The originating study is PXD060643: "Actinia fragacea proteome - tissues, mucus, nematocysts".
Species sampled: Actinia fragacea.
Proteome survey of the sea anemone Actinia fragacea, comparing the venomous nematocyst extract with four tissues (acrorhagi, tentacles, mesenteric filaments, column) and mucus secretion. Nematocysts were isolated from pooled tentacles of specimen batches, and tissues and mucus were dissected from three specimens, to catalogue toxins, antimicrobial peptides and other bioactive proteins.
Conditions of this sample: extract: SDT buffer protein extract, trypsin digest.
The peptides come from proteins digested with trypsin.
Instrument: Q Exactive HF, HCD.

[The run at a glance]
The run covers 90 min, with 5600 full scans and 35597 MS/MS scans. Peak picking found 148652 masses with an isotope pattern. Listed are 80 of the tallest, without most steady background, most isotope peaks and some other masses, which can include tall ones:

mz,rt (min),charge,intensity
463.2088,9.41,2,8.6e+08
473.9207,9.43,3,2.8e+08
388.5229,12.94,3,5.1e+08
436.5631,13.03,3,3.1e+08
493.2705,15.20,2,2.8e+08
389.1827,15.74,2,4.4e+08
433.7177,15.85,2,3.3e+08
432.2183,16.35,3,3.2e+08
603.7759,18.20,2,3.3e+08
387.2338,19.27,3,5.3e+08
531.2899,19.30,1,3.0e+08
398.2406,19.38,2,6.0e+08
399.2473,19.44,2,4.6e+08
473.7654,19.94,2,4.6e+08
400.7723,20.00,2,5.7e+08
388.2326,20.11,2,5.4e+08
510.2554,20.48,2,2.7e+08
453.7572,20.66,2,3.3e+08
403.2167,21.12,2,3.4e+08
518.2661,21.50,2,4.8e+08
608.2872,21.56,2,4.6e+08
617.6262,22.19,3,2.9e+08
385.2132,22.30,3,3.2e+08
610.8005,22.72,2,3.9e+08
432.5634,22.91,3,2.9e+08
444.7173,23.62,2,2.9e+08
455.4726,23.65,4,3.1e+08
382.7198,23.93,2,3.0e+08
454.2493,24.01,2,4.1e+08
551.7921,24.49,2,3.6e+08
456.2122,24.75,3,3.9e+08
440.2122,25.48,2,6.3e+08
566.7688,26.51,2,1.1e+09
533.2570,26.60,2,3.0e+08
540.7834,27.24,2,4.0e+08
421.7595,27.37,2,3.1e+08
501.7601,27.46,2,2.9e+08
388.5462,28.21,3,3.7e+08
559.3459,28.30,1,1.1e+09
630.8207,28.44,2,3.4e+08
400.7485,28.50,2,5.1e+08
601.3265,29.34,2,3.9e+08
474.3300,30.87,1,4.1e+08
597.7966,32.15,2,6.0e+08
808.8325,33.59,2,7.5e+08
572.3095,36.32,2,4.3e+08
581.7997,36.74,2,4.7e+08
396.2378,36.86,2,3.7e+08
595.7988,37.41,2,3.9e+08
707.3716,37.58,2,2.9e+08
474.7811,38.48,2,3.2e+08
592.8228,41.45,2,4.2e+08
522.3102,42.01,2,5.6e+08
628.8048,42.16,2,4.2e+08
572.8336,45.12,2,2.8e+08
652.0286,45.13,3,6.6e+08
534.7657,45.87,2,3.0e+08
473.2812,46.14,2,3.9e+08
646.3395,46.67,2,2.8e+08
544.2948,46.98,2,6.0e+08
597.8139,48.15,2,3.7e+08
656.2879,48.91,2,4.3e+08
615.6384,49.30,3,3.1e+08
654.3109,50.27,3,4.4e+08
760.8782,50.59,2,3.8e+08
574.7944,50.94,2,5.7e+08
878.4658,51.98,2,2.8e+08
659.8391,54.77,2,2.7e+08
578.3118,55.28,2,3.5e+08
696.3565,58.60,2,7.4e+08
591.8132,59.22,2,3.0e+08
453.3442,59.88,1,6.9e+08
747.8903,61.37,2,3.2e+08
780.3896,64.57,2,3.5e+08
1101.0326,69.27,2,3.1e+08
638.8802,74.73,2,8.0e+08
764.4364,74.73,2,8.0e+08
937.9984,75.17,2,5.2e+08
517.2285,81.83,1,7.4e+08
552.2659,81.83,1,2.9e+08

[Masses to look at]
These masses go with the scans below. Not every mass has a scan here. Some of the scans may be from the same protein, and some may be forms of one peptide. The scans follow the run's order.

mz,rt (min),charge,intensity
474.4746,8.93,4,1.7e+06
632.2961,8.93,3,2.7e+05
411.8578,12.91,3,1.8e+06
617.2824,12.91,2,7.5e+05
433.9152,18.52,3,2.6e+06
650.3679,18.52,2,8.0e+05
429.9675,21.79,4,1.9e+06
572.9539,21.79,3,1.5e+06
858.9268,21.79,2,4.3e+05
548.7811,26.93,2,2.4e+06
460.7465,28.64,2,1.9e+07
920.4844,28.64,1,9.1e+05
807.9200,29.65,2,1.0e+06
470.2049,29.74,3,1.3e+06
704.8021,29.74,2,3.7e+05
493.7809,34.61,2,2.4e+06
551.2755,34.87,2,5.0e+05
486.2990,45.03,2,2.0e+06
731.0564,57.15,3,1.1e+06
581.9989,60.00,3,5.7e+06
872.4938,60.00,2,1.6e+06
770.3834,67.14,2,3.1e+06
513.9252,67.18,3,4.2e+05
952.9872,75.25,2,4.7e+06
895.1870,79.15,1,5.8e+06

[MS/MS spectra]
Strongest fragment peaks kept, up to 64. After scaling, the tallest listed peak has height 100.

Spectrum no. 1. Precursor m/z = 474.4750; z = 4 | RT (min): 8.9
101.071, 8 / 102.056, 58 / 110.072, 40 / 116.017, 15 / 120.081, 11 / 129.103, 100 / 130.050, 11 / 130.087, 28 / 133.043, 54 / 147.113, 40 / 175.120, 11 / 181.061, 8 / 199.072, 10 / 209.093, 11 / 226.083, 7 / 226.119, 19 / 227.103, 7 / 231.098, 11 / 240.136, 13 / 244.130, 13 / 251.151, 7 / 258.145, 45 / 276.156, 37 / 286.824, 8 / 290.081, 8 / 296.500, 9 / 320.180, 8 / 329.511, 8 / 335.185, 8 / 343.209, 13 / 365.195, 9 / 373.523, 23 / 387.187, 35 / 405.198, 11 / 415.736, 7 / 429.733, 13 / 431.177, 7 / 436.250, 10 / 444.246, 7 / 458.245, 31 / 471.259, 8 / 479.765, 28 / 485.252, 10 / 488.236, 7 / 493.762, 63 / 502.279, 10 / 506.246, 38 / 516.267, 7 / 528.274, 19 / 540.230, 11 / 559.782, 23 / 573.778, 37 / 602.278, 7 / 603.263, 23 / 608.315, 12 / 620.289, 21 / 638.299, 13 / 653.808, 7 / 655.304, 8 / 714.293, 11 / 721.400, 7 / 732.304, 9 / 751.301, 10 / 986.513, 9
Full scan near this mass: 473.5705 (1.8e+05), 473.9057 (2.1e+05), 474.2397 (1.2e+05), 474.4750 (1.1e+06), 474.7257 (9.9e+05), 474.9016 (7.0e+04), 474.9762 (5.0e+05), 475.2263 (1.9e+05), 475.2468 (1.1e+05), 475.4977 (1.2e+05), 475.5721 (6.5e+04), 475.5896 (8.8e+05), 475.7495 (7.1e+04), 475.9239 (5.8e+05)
Annotation: imm E at 102.056, imm H at 110.072, y1-H2O at 129.103, y1-NH3 at 130.087, imm C(cam) at 133.043, y1 at 147.113, b2-H2O at 226.119, b2-NH3 at 227.103, internal TE at 231.098, b2 at 244.130, internal HL at 251.151, y2-H2O at 258.145, y2 at 276.156, b7 3+ at 286.824, internal C(cam)E at 290.081, b9 3+ at 329.511, internal LNH at 365.195, y3-H2O at 387.187, y3 at 405.198, b7 2+ at 429.733, b8 2+ at 458.245, b4 at 471.259, b9-NH3 2+ at 485.252, y4-H2O at 488.236, b9 2+ at 493.762, y4 at 506.246, b10 2+ at 573.778, y5-H2O at 602.278, y5-NH3 at 603.263, b5 at 608.315, y5 at 620.289, b11 2+ at 638.299, b6 at 721.400, y6-NH3 at 732.304, b9 at 986.513
Match: DKLNHLHGAC(cam)ENTEEK
Probability correct: 0.99

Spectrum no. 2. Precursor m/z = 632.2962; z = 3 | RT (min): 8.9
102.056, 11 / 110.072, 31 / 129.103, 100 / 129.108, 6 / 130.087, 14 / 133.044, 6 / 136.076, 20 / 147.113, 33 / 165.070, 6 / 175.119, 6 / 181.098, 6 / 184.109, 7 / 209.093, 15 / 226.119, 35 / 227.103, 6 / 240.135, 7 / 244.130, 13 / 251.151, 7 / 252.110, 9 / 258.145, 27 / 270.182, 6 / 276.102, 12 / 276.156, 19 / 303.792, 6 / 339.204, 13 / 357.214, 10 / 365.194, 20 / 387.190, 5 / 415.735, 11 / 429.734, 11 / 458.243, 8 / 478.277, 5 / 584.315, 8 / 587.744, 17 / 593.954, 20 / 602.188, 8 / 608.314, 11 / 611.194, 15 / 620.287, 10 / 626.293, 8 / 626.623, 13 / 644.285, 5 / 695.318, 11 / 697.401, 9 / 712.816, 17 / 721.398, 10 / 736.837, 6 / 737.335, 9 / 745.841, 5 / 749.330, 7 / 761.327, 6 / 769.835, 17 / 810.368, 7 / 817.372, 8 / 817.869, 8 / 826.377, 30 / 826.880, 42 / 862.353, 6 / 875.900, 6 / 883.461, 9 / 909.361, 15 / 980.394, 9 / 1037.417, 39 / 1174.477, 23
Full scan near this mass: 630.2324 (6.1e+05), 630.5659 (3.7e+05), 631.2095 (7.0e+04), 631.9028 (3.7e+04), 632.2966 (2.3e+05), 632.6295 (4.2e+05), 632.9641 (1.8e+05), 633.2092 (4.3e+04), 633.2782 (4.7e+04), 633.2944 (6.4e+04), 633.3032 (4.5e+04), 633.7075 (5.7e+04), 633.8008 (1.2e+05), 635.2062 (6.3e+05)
Same neutral mass as scan 1, at another charge and at about the same time. The peaks in common include scan 1's b2, b5, b6, b7 2+, b8 2+, y1, y2 and y5.
Annotation: imm E at 102.056, imm H at 110.072, y1-H2O at 129.103, y1-NH3 at 130.087, imm C(cam) at 133.044, y1 at 147.113, b2-H2O at 226.119, b2-NH3 at 227.103, b2 at 244.130, internal HL at 251.151, internal NH at 252.110, y2-H2O at 258.145, y2 at 276.156, b3-H2O at 339.204, b3 at 357.214, internal LNH at 365.194, y3-H2O at 387.190, b7 2+ at 429.734, b8 2+ at 458.243, internal LNHL at 478.277, y10 2+ at 587.744, y15 3+ at 593.954, b5 at 608.314, y5 at 620.287, precursor-H2O 3+ at 626.293, precursor-NH3 3+ at 626.623, y11 2+ at 644.285, b12 2+ at 695.318, y12 2+ at 712.816, b6 at 721.398, b13-H2O 2+ at 736.837, b13-NH3 2+ at 737.335, b13 2+ at 745.841, y6 at 749.330, y13-NH3 2+ at 761.327, y13 2+ at 769.835, b14 2+ at 810.368, y14-H2O 2+ at 817.372, y14-NH3 2+ at 817.869, y14 2+ at 826.377, y14 2+ iso1 at 826.880, y7 at 909.361, y8 at 980.394, y9 at 1037.417, y10 at 1174.477
Match: DKLNHLHGAC(cam)ENTEEK
Probability correct: 0.99

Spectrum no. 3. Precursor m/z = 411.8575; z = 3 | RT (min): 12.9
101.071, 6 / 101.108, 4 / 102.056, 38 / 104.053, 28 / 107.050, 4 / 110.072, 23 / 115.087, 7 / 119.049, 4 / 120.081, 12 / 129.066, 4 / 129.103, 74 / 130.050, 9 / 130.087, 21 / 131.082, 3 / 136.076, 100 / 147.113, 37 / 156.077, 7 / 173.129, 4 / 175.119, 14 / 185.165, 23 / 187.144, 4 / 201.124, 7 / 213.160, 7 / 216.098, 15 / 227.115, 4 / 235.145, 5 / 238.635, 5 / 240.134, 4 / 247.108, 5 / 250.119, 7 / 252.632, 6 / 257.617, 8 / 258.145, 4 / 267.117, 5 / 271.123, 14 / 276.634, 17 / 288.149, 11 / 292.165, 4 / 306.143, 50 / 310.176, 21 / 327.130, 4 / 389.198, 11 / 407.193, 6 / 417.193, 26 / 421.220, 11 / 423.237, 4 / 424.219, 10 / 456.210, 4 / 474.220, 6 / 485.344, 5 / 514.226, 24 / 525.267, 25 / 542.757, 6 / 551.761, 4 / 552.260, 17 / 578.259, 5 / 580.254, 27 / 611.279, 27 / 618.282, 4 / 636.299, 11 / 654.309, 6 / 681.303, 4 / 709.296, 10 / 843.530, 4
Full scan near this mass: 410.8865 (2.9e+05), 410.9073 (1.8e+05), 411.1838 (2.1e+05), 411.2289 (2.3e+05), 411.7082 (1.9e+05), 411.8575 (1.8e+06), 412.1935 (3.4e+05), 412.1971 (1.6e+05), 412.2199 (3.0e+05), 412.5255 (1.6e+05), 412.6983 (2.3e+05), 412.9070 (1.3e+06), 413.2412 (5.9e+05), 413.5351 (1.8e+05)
Annotation: imm K at 101.108, imm E at 102.056, imm M at 104.053, y1-H2O at 129.103, y1-NH3 at 130.087, imm Y at 136.076, y1 at 147.113, internal TN at 216.098, b2-NH3 at 271.123, b2 at 288.149, y2-H2O at 292.165, y2 at 310.176, a3 at 389.198, y3-NH3 at 407.193, b3 at 417.193, y3 at 424.219, y4 at 525.267, y8-H2O 2+ at 542.757, y8 2+ at 551.761, a4 at 552.260, internal REYE at 578.259, b4 at 580.254, y5-H2O at 636.299, y5 at 654.309, a5 at 681.303, b5 at 709.296
Match: MREYETNYK
Probability correct: 0.99

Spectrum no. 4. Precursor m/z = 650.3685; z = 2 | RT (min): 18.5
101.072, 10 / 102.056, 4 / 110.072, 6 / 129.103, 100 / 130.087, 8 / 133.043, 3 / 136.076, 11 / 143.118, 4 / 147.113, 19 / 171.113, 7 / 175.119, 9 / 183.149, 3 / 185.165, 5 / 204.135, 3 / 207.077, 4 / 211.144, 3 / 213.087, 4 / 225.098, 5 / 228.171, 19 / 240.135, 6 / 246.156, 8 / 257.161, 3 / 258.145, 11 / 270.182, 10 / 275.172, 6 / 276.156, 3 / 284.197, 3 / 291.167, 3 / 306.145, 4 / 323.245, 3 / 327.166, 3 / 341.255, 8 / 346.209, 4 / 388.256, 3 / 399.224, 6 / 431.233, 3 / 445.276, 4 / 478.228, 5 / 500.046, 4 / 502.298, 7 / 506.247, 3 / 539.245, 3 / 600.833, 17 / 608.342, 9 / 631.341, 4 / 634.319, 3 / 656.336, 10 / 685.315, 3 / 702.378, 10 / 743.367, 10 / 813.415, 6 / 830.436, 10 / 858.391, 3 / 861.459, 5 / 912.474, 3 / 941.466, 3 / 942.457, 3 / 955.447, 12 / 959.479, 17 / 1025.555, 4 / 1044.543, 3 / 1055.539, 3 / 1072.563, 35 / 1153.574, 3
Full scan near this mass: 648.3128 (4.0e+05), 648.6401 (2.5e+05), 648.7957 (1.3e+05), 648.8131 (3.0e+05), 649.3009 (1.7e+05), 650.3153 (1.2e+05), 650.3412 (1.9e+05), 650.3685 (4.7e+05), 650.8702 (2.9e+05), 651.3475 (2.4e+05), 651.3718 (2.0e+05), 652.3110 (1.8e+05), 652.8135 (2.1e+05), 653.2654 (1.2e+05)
Annotation: imm Q at 101.072, imm E at 102.056, y1-H2O at 129.103, y1-NH3 at 130.087, y1 at 147.113, b2-NH3 at 211.144, b2 at 228.171, y2-H2O at 257.161, y2-NH3 at 258.145, y2 at 275.172, b5-NH3 2+ at 291.167, b3-H2O at 323.245, b3 at 341.255, y3 at 388.256, y4 at 502.298, y10 2+ at 600.833, y5 at 631.341, y6 at 702.378, y7-NH3 at 813.415, y7 at 830.436, b8 at 912.474, y8-H2O at 941.466, y8-NH3 at 942.457, y8 at 959.479, b9 at 1025.555, y9-NH3 at 1055.539, y9 at 1072.563
Match: VKLEQAENLQK
Probability correct: 0.99

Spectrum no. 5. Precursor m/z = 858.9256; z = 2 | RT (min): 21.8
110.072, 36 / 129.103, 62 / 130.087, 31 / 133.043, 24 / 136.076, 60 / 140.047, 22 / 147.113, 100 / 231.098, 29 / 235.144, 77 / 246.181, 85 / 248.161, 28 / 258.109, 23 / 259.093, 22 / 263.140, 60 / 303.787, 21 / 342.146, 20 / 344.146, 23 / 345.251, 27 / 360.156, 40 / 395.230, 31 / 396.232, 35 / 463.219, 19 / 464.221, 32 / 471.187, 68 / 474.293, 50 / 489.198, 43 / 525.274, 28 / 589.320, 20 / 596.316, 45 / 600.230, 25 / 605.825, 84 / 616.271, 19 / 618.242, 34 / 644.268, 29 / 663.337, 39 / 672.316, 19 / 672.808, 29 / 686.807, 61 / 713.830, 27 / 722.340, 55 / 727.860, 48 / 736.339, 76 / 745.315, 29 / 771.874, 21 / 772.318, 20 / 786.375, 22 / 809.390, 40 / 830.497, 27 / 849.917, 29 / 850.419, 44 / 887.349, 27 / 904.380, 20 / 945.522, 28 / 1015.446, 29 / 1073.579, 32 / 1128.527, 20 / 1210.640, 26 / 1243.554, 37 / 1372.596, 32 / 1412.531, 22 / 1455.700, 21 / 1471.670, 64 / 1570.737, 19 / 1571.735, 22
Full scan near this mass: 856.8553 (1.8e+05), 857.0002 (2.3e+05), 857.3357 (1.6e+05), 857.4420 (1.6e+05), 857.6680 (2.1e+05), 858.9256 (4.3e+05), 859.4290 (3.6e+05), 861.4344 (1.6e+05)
Annotation: imm H at 110.072, y1-H2O at 129.103, y1-NH3 at 130.087, imm Y at 136.076, y1 at 147.113, a2 at 235.144, y2 at 246.181, b2 at 263.140, internal DEV at 344.146, y3 at 345.251, y4 at 474.293, b4-H2O at 489.198, y5 at 589.320, y10 2+ at 605.825, a5 at 616.271, b5 at 644.268, y11 2+ at 663.337, b11 2+ at 686.807, y12 2+ at 727.860, b12 2+ at 736.339, b6 at 772.318, y13 2+ at 809.390, y7 at 830.497, precursor-H2O 2+ at 849.917, precursor-NH3 2+ at 850.419, b7 at 887.349, y8 at 945.522, b8 at 1015.446, y9 at 1073.579, b9 at 1128.527, y10 at 1210.640, b10 at 1243.554, b11 at 1372.596, b12 at 1471.670, b13 at 1570.737, b13 iso1 at 1571.735
Match: VYEDHQDKIDEVVK
Probability correct: 0.99

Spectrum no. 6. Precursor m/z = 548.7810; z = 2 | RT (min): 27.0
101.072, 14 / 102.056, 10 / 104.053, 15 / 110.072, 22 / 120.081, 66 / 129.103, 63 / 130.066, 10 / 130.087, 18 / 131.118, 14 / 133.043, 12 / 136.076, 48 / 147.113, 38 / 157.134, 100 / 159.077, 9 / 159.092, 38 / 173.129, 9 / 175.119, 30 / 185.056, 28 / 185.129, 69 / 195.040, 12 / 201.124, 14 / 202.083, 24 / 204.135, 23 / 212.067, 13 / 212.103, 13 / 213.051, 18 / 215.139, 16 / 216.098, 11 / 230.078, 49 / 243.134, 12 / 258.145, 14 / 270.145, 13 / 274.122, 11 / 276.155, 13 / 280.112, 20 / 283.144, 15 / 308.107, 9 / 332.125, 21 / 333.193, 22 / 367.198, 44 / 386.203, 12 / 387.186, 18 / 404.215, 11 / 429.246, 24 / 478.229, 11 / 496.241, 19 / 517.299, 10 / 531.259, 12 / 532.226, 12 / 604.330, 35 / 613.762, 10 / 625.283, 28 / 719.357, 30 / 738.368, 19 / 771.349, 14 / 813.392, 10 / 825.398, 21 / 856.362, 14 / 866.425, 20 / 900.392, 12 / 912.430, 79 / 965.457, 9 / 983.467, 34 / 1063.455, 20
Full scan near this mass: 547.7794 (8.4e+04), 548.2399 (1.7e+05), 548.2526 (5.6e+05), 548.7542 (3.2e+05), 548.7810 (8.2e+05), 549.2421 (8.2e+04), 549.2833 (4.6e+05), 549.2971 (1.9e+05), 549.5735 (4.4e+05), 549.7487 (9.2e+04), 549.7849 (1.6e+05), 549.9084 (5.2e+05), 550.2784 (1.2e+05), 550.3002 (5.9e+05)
Annotation: imm E at 102.056, y1-H2O at 129.103, y1-NH3 at 130.087, imm Y at 136.076, y1 at 147.113, a2 at 157.134, b2 at 185.129, y2 at 204.135, y3 at 367.198, y4-H2O at 478.229, y4 at 496.241, y5 at 625.283, y6 at 738.368, y7 at 825.398, y8 at 912.430, y9-H2O at 965.457, y9 at 983.467
Match: LASSLEEYGK
Probability correct: 0.99
Further peaks fit a co-eluting peptide: DNFDSLQEK [z=2] - b2 at 230.078, y2 at 276.155, y3 at 404.215, y4 at 517.299, y5 at 604.330, y6 at 719.357, y7 at 866.425

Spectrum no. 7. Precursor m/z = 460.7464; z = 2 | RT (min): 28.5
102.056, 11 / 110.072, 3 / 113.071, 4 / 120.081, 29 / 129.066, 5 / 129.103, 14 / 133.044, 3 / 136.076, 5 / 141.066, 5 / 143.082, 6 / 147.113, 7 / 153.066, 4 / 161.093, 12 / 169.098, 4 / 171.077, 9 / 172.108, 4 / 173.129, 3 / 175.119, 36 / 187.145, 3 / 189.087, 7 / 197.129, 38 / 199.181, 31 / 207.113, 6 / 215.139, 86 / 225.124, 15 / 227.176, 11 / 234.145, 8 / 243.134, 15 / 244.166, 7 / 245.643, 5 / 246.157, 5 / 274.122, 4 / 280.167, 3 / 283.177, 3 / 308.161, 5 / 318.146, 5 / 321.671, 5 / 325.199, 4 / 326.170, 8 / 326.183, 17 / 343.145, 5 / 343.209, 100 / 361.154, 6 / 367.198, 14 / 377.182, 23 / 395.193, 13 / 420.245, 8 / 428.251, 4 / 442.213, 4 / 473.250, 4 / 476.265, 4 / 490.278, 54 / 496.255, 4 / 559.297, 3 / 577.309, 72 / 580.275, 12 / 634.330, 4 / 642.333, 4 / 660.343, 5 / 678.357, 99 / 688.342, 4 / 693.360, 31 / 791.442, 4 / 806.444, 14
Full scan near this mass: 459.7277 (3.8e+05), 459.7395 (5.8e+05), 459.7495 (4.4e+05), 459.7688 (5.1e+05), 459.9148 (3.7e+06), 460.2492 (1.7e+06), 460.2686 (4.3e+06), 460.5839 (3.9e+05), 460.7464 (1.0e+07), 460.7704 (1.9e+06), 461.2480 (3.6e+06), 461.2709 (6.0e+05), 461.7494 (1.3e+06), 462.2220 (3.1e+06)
Annotation: a1 at 102.056, imm F at 120.081, internal TS-CO at 161.093, internal PA at 169.098, internal TS-H2O at 171.077, y1 at 175.119, internal TS at 189.087, a2 at 215.139, b2-H2O at 225.124, b2 at 243.134, y4 2+ at 245.643, y2 at 246.157, y3-H2O at 325.199, b3-H2O at 326.170, y3-NH3 at 326.183, y3 at 343.209, y4-NH3 at 473.250, y4 at 490.278, y5-H2O at 559.297, y5 at 577.309, y6-H2O at 660.343, y6 at 678.357, y7 at 791.442
Match: ELTSFPAR
Probability correct: 0.99

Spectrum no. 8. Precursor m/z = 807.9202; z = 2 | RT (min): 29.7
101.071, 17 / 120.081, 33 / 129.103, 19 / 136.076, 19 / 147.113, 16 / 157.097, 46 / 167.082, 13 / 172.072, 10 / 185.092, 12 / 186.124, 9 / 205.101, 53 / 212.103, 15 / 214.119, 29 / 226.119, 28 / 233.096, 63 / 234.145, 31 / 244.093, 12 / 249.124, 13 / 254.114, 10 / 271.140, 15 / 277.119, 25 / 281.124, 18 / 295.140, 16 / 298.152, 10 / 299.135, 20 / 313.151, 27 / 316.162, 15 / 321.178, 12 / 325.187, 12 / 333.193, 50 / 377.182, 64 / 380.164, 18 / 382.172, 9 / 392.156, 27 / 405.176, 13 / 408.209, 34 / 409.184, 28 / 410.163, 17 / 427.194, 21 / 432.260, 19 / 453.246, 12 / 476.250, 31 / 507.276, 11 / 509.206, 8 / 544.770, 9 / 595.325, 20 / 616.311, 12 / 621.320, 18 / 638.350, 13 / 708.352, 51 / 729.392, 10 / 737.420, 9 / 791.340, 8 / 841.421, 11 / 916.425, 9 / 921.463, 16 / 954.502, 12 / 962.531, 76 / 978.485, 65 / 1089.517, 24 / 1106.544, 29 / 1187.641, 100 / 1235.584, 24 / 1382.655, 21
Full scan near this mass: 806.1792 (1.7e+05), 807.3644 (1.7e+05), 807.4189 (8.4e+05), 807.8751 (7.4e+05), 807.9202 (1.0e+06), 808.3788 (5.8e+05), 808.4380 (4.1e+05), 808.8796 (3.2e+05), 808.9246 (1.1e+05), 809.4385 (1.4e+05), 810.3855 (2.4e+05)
Annotation: imm Q at 101.071, y1-H2O at 129.103, imm Y at 136.076, y1 at 147.113, b3 at 212.103, y2 at 234.145, a4 at 271.140, b4-H2O at 281.124, internal PSQ-H2O at 295.140, b4 at 299.135, internal PSQ at 313.151, internal PQV at 325.187, b5-H2O at 409.184, b5-NH3 at 410.163, b5 at 427.194, internal QPQV at 453.246, internal PQVQY at 616.311, y5-NH3 at 621.320, y5 at 638.350, internal PQVQYI at 729.392, y6 at 737.420, y8 at 962.531, y10 at 1187.641
Match: GGPSQPQPQVQYISK picked at isotope +1
Probability correct: 0.99

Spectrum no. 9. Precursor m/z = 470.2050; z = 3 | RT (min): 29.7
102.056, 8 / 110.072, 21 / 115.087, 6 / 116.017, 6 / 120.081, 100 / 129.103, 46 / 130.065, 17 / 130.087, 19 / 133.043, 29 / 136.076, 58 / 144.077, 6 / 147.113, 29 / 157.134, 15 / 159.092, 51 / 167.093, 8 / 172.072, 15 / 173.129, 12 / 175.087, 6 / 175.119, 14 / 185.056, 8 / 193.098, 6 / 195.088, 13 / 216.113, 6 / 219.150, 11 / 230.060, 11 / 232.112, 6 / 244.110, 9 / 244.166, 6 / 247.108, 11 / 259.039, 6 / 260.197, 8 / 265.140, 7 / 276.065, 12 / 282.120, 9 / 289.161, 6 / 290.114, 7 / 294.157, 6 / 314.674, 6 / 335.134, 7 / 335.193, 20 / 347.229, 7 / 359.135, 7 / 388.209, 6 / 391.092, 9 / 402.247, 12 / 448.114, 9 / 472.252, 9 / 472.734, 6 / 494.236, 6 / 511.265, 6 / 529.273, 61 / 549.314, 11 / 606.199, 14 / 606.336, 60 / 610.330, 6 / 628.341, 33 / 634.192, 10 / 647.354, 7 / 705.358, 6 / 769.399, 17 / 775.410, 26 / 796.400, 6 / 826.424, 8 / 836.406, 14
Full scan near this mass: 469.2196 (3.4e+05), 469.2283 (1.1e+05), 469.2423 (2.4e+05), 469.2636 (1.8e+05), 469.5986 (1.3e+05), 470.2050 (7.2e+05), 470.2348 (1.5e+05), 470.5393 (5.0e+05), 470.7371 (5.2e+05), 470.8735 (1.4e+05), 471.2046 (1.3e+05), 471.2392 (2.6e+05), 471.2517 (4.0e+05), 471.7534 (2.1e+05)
Annotation: imm H at 110.072, imm F at 120.081, y1-H2O at 129.103, y1-NH3 at 130.087, a1 at 133.043, y1 at 147.113, y3-H2O 2+ at 159.092, internal GH-CO at 167.093, internal GH at 195.088, internal GW-CO at 216.113, internal GW at 244.110, y5 2+ at 265.140, b2 at 276.065, internal GHS at 282.120, internal VGH at 294.157, y6 2+ at 314.674, y3 at 335.193, internal DGW at 359.135, y7 2+ at 388.209, b3 at 391.092, b4 at 448.114, y4 at 472.252, y8-NH3 2+ at 472.734, y5-H2O at 511.265, y5 at 529.273, a5 at 606.199, y6-H2O at 610.330, y6 at 628.341, b5 at 634.192, y7 at 775.410
Match: C(cam)DDGWFVGHSTK
Probability correct: 0.99
Further peaks fit a co-eluting peptide: NGYGFINR [z=2] - b2 at 172.072, y1 at 175.119, y2 at 289.161, b3 at 335.134, y3 at 402.247, y4 at 549.314, y5 at 606.336, y6 at 769.399, y7 at 826.424

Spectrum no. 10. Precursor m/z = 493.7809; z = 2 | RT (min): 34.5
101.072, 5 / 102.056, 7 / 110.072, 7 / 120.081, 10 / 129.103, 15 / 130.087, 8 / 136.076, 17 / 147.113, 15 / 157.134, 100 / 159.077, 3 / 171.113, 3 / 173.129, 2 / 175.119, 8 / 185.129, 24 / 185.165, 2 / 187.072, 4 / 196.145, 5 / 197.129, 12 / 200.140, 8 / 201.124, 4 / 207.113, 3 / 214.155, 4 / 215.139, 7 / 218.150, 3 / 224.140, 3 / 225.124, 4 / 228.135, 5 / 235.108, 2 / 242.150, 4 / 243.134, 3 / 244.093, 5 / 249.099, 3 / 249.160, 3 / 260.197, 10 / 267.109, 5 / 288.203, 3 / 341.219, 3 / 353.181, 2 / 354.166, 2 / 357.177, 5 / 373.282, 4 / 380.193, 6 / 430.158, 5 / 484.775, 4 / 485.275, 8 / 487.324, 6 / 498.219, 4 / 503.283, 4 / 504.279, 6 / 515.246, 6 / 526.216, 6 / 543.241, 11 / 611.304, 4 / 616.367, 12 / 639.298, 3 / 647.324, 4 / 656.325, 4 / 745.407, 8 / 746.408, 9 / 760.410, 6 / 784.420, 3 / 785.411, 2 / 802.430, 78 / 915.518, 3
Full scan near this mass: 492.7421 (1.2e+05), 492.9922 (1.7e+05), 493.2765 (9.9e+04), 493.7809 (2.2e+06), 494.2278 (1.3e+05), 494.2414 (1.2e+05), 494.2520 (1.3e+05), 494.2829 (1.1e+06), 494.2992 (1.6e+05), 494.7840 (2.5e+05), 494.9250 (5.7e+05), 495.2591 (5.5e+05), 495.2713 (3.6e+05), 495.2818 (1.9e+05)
Annotation: imm E at 102.056, y1-H2O at 129.103, y1-NH3 at 130.087, y1 at 147.113, a2 at 157.134, internal GE-CO at 159.077, internal LG at 171.113, b2 at 185.129, internal GE at 187.072, internal NL-CO at 200.140, a3 at 214.155, b3-H2O at 224.140, internal NL at 228.135, b3 at 242.150, internal EN at 244.093, y2 at 260.197, internal NLL at 341.219, b4-H2O at 353.181, internal ENL at 357.177, y3 at 373.282, internal GEEN at 430.158, precursor-H2O 2+ at 484.775, y4 at 487.324, y5 at 616.367, y6 at 745.407, y7-H2O at 784.420, y7-NH3 at 785.411, y7 at 802.430, y8 at 915.518
Match: ALGEENLLK
Probability correct: 0.99

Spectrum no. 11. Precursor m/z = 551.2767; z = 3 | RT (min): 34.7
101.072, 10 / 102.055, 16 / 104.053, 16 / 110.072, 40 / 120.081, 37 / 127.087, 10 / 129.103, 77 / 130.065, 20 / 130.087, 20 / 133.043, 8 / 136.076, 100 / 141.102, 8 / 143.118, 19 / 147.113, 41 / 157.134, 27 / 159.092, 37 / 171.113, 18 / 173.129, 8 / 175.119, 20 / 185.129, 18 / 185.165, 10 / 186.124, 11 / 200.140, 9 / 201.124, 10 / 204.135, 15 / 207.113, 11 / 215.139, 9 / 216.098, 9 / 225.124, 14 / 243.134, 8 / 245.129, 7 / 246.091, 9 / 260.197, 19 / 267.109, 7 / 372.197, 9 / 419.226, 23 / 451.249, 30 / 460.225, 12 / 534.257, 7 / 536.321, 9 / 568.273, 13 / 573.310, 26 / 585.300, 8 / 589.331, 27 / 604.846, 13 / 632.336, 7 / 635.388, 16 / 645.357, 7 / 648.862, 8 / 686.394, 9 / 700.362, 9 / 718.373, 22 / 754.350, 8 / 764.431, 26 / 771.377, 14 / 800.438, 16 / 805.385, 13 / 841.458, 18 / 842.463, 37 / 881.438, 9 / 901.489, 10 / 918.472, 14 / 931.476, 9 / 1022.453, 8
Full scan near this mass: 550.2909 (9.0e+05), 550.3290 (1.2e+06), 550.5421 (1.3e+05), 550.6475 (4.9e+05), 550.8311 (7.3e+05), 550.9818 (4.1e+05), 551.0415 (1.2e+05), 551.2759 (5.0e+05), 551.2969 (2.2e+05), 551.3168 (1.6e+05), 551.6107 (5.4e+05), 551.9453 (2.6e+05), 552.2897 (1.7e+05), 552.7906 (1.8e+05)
Annotation: imm Q at 101.072, imm E at 102.055, y1-H2O at 129.103, y1-NH3 at 130.087, imm Y at 136.076, y1 at 147.113, imm W at 159.092, y2-H2O at 186.124, y2 at 204.135, y4 at 419.226, y9 2+ at 534.257, b5-NH3 at 568.273, b5 at 585.300, y6 at 589.331, y7-H2O at 700.362, y7 at 718.373, b6-NH3 at 754.350, b6 at 771.377, y8 at 881.438
Match: KVDQNWYEGISQGK
Probability correct: 0.99

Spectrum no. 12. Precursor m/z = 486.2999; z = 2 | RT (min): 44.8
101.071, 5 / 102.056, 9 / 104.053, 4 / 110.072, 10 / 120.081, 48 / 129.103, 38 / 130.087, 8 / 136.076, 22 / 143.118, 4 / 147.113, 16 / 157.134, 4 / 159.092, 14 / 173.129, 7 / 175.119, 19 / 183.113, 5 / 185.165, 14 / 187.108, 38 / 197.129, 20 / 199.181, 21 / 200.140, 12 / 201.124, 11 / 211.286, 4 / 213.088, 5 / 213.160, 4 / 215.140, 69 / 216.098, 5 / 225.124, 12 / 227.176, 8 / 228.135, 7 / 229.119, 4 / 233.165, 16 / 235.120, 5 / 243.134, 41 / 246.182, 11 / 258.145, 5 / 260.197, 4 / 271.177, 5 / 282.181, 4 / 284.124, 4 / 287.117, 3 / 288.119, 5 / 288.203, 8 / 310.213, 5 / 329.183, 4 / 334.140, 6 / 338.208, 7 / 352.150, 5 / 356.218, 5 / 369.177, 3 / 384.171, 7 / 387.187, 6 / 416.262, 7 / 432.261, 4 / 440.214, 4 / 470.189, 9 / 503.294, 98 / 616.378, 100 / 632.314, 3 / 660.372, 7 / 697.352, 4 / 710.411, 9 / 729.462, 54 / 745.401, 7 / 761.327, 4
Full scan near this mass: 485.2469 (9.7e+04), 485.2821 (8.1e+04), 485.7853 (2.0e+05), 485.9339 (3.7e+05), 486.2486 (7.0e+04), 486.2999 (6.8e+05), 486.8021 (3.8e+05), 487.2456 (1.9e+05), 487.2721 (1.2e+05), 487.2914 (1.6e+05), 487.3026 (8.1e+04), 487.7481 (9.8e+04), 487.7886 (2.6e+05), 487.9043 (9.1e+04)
Annotation: imm Q at 101.071, a1 at 102.056, internal IS-CO at 173.129, y1 at 175.119, internal IS-H2O at 183.113, internal LI-CO at 199.181, internal IS at 201.124, a2 at 215.140, internal SQ at 216.098, b2-H2O at 225.124, internal LI at 227.176, b2 at 243.134, y2-NH3 at 271.177, y2 at 288.203, internal ISQ at 329.183, b3-H2O at 338.208, b3 at 356.218, y3 at 416.262, y4 at 503.294, y5 at 616.378, y6 at 729.462
Match: ELIISQLR
Probability correct: 0.50
Could also be: ELLISQLR (0.50)

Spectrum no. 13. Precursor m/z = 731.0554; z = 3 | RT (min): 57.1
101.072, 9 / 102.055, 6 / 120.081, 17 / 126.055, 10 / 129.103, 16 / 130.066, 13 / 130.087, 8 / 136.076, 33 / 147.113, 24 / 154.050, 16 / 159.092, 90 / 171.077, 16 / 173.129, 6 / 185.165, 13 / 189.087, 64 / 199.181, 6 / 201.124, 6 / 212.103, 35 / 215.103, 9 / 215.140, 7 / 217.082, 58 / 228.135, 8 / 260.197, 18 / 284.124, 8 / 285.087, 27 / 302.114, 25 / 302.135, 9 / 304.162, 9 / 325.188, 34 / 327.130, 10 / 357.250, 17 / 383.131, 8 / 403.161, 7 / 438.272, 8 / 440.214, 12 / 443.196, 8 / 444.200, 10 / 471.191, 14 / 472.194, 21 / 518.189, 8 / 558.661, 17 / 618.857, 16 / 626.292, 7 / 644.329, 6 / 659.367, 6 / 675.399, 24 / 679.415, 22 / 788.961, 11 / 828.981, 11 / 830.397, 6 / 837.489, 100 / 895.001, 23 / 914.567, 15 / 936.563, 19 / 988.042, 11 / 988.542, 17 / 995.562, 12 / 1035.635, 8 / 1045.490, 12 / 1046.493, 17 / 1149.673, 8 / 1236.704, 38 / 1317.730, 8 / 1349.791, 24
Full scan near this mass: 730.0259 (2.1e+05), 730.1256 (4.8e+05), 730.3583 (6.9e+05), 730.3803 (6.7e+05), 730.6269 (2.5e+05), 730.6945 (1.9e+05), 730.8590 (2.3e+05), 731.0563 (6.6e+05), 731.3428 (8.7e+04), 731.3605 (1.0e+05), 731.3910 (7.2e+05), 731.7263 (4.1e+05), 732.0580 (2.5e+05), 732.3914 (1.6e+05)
Annotation: imm Q at 101.072, imm E at 102.055, y1-H2O at 129.103, y1-NH3 at 130.087, y1 at 147.113, imm W at 159.092, internal IS-CO at 173.129, a2 at 189.087, internal IS at 201.124, internal PN at 212.103, b2 at 217.082, internal NI at 228.135, y2 at 260.197, internal WD at 302.114, internal PNI at 325.188, internal DPN at 327.130, y3 at 357.250, b3 at 403.161, internal PNII at 438.272, internal DPNI at 440.214, b4 at 518.189, y11 2+ at 618.857, y12 2+ at 675.399, y6 at 679.415, y14 2+ at 788.961, y15-NH3 2+ at 828.981, y15 2+ at 837.489, y16 2+ at 895.001, y8 at 936.563, y17 2+ at 988.042, y17 2+ iso1 at 988.542, y9 at 1035.635, y10 at 1149.673, y11 at 1236.704, y12 at 1349.791
Match: SEWDPNIISNVTRPPQPIK
Probability correct: 0.99

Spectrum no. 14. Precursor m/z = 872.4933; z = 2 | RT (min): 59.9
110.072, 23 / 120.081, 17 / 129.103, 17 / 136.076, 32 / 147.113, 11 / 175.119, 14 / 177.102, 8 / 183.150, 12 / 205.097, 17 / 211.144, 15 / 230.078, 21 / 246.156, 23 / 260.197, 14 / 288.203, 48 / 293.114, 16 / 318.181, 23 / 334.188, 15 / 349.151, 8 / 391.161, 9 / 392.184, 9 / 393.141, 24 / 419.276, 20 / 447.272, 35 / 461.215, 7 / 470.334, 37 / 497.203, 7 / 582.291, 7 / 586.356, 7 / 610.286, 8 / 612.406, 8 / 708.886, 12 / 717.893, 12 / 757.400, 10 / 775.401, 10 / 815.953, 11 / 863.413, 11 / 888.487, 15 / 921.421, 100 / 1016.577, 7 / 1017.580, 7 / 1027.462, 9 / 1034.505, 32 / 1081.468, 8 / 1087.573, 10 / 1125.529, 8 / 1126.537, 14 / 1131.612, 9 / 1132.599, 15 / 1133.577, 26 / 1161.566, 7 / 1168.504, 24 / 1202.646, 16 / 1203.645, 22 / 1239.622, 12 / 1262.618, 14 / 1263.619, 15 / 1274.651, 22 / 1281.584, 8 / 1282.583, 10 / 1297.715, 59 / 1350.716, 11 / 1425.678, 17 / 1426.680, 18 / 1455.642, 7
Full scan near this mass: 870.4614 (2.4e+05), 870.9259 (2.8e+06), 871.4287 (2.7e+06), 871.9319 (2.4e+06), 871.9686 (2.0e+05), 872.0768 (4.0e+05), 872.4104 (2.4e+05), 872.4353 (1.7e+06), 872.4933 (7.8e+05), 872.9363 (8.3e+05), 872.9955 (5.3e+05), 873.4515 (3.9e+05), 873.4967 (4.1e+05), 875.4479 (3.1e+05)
Annotation: imm H at 110.072, y1-H2O at 129.103, y1 at 147.113, a2 at 183.150, b2 at 211.144, y2 at 260.197, internal PVH at 334.188, a4 at 419.276, b4 at 447.272, y4 at 470.334, y6 at 612.406, y13-H2O 2+ at 708.886, y13 2+ at 717.893, y15 2+ at 815.953, y10 at 1087.573, b12 at 1274.651, y12 at 1297.715
Match: IPVHPISWSDAAPLLK
Probability correct: 0.99

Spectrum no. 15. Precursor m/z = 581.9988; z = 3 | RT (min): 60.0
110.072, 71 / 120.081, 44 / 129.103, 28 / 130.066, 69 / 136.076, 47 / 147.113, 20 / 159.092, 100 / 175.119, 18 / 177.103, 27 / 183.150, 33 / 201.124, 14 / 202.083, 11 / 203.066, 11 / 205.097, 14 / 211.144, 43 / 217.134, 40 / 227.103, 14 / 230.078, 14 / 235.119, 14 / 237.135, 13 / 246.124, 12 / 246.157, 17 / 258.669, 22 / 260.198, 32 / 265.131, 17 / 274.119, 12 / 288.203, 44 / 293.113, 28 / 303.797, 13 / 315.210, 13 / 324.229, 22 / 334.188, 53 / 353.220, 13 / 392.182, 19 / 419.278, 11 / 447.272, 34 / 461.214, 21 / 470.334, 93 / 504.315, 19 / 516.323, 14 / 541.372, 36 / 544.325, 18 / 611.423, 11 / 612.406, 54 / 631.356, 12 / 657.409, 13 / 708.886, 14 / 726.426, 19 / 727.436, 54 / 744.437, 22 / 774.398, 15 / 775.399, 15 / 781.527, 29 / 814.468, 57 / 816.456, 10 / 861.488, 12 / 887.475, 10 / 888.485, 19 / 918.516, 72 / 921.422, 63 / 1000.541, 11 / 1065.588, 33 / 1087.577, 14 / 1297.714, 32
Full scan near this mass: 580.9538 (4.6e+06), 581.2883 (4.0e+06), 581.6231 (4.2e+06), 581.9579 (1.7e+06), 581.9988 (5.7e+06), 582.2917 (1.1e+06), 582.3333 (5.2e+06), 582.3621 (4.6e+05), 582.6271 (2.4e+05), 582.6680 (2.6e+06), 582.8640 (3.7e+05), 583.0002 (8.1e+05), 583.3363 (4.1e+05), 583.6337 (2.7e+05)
Same neutral mass as scan 14, in a different charge state and at about the same time. Shared peaks include that scan's b2, b4, y1, y2, y4, y6, y10 and y12.
Annotation: imm H at 110.072, y1-H2O at 129.103, y1 at 147.113, imm W at 159.092, a2 at 183.150, internal IS at 201.124, internal SD at 203.066, b2 at 211.144, internal HP at 235.119, internal VH at 237.135, internal SW-CO at 246.124, y2 at 260.198, internal SW at 274.119, internal PLL at 324.229, internal PVH at 334.188, internal AAPL at 353.220, a4 at 419.278, b4 at 447.272, y4 at 470.334, y5 at 541.372, b5 at 544.325, y6 at 612.406, internal PVHPIS at 631.356, b6 at 657.409, y13-H2O 2+ at 708.886, b7-H2O at 726.426, y7 at 727.436, b7 at 744.437, y8 at 814.468, y9 at 1000.541, y10 at 1087.577, y12 at 1297.714
Match: IPVHPISWSDAAPLLK
Probability correct: 0.99

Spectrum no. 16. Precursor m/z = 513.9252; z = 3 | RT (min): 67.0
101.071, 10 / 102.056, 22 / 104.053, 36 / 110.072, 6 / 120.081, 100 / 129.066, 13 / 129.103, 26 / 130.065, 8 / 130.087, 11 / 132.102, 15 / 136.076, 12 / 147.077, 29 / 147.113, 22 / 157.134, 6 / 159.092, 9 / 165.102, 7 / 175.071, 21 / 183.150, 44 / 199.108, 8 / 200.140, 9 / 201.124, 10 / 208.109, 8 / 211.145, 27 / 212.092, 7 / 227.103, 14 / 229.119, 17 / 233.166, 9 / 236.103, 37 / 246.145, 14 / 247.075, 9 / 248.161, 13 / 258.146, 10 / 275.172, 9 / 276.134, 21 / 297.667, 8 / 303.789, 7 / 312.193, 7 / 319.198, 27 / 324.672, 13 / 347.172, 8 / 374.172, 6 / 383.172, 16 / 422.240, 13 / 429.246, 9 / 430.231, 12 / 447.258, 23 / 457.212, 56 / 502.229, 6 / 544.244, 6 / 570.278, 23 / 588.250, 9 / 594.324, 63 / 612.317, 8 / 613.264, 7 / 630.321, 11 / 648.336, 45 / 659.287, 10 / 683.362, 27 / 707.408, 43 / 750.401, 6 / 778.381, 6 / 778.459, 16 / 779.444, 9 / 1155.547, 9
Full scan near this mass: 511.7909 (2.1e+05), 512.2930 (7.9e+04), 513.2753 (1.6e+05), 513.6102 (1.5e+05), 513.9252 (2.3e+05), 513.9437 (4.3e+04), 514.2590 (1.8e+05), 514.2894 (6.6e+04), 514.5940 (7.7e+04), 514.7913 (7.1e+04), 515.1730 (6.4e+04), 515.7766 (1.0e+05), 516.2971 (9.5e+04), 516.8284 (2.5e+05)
Annotation: imm Q at 101.071, imm M at 104.053, imm F at 120.081, y1-H2O at 129.103, y1-NH3 at 130.087, a2 at 147.077, y1 at 147.113, b2 at 175.071, internal PI-CO at 183.150, internal PI at 211.145, internal MD at 247.075, y2 at 248.161, internal FQ at 276.134, y5 2+ at 297.667, y3 at 319.198, internal FQA at 347.172, y4-H2O at 429.246, y4-NH3 at 430.231, y4 at 447.258, internal PIMD at 457.212, internal PIMDM at 588.250, y5 at 594.324, b6-H2O at 613.264, internal PIMDMA at 659.287, y6 at 707.408, y10 at 1155.547
Match: SSPIMDMALFQATK
Probability correct: 0.99

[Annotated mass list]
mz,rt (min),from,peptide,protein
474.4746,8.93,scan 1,DKLNHLHGAC(cam)ENTEEK,Myosin-9-like (A0A6P8I228)
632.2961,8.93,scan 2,DKLNHLHGAC(cam)ENTEEK,Myosin-9-like (A0A6P8I228)
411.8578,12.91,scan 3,MREYETNYK,Myosin-9-like (A0A6P8I228)
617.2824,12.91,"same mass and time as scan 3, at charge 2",MREYETNYK,Myosin-9-like (A0A6P8I228)
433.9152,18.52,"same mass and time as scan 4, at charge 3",VKLEQAENLQK,Myosin-9-like (A0A6P8I228)
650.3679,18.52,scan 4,VKLEQAENLQK,Myosin-9-like (A0A6P8I228)
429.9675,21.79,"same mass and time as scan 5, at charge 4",VYEDHQDKIDEVVK,Reticulon-like protein (A0A6P8HLT4)
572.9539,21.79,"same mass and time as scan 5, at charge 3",VYEDHQDKIDEVVK,Reticulon-like protein (A0A6P8HLT4)
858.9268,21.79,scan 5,VYEDHQDKIDEVVK,Reticulon-like protein (A0A6P8HLT4)
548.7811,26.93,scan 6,LASSLEEYGK,Glutamate carboxypeptidase 2-like (A0A6P8J6K6)
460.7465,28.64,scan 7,ELTSFPAR,Reticulon-like protein (A0A6P8HLT4)
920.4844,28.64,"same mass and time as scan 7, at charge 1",ELTSFPAR,Reticulon-like protein (A0A6P8HLT4)
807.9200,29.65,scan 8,GGPSQPQPQVQYISK picked at isotope +1,Sorbin and SH3 domain-containing protein 1 homolog isoform X1 (A0A6P8IXZ5)
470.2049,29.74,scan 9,C(cam)DDGWFVGHSTK,Sorbin and SH3 domain-containing protein 1 homolog isoform X1 (A0A6P8IXZ5)
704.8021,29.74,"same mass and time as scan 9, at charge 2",C(cam)DDGWFVGHSTK,Sorbin and SH3 domain-containing protein 1 homolog isoform X1 (A0A6P8IXZ5)
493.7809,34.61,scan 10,ALGEENLLK,Myosin-9-like (A0A6P8I228)
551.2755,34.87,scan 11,KVDQNWYEGISQGK,Sorbin and SH3 domain-containing protein 1 homolog isoform X1 (A0A6P8IXZ5)
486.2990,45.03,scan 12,ELIISQLR (I or L uncertain),Myosin-9-like (A0A6P8I228)
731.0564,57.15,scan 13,SEWDPNIISNVTRPPQPIK,Sorbin and SH3 domain-containing protein 1 homolog isoform X1 (A0A6P8IXZ5)
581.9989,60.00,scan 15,IPVHPISWSDAAPLLK,Glutamate carboxypeptidase 2-like (A0A6P8J6K6)
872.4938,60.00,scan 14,IPVHPISWSDAAPLLK,Glutamate carboxypeptidase 2-like (A0A6P8J6K6)
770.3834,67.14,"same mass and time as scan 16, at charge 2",SSPIMDMALFQATK,Glutamate carboxypeptidase 2-like (A0A6P8J6K6)
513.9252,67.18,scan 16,SSPIMDMALFQATK,Glutamate carboxypeptidase 2-like (A0A6P8J6K6)
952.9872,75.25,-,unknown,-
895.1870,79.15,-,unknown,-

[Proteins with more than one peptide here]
- Scans 1, 2, 3, 4, 10 and 12: 5 peptides of Myosin-9-like (LOC116295300, A0A6P8I228, Actinia tenebrosa). These scans cover residues 77-92, 126-136, 259-267, 453-461 and 699-706 of its 1544 residues.
- Scans 5 and 7: 2 peptides of Reticulon-like protein (LOC116292711, A0A6P8HLT4, Actinia tenebrosa). These scans cover residues 88-95 and 255-268 of its 296 residues.
- Scans 6, 14, 15 and 16: 3 peptides of Glutamate carboxypeptidase 2-like (LOC116309041, A0A6P8J6K6, Actinia tenebrosa). These scans cover residues 157-172, 250-263 and 376-385 of its 407 residues.
- Scans 8, 9, 11 and 13: 4 peptides of Sorbin and SH3 domain-containing protein 1 homolog isoform X1 (LOC116305057, A0A6P8IXZ5, Actinia tenebrosa). These scans cover residues 156-174, 720-733, 829-843 and 897-908 of its 923 residues.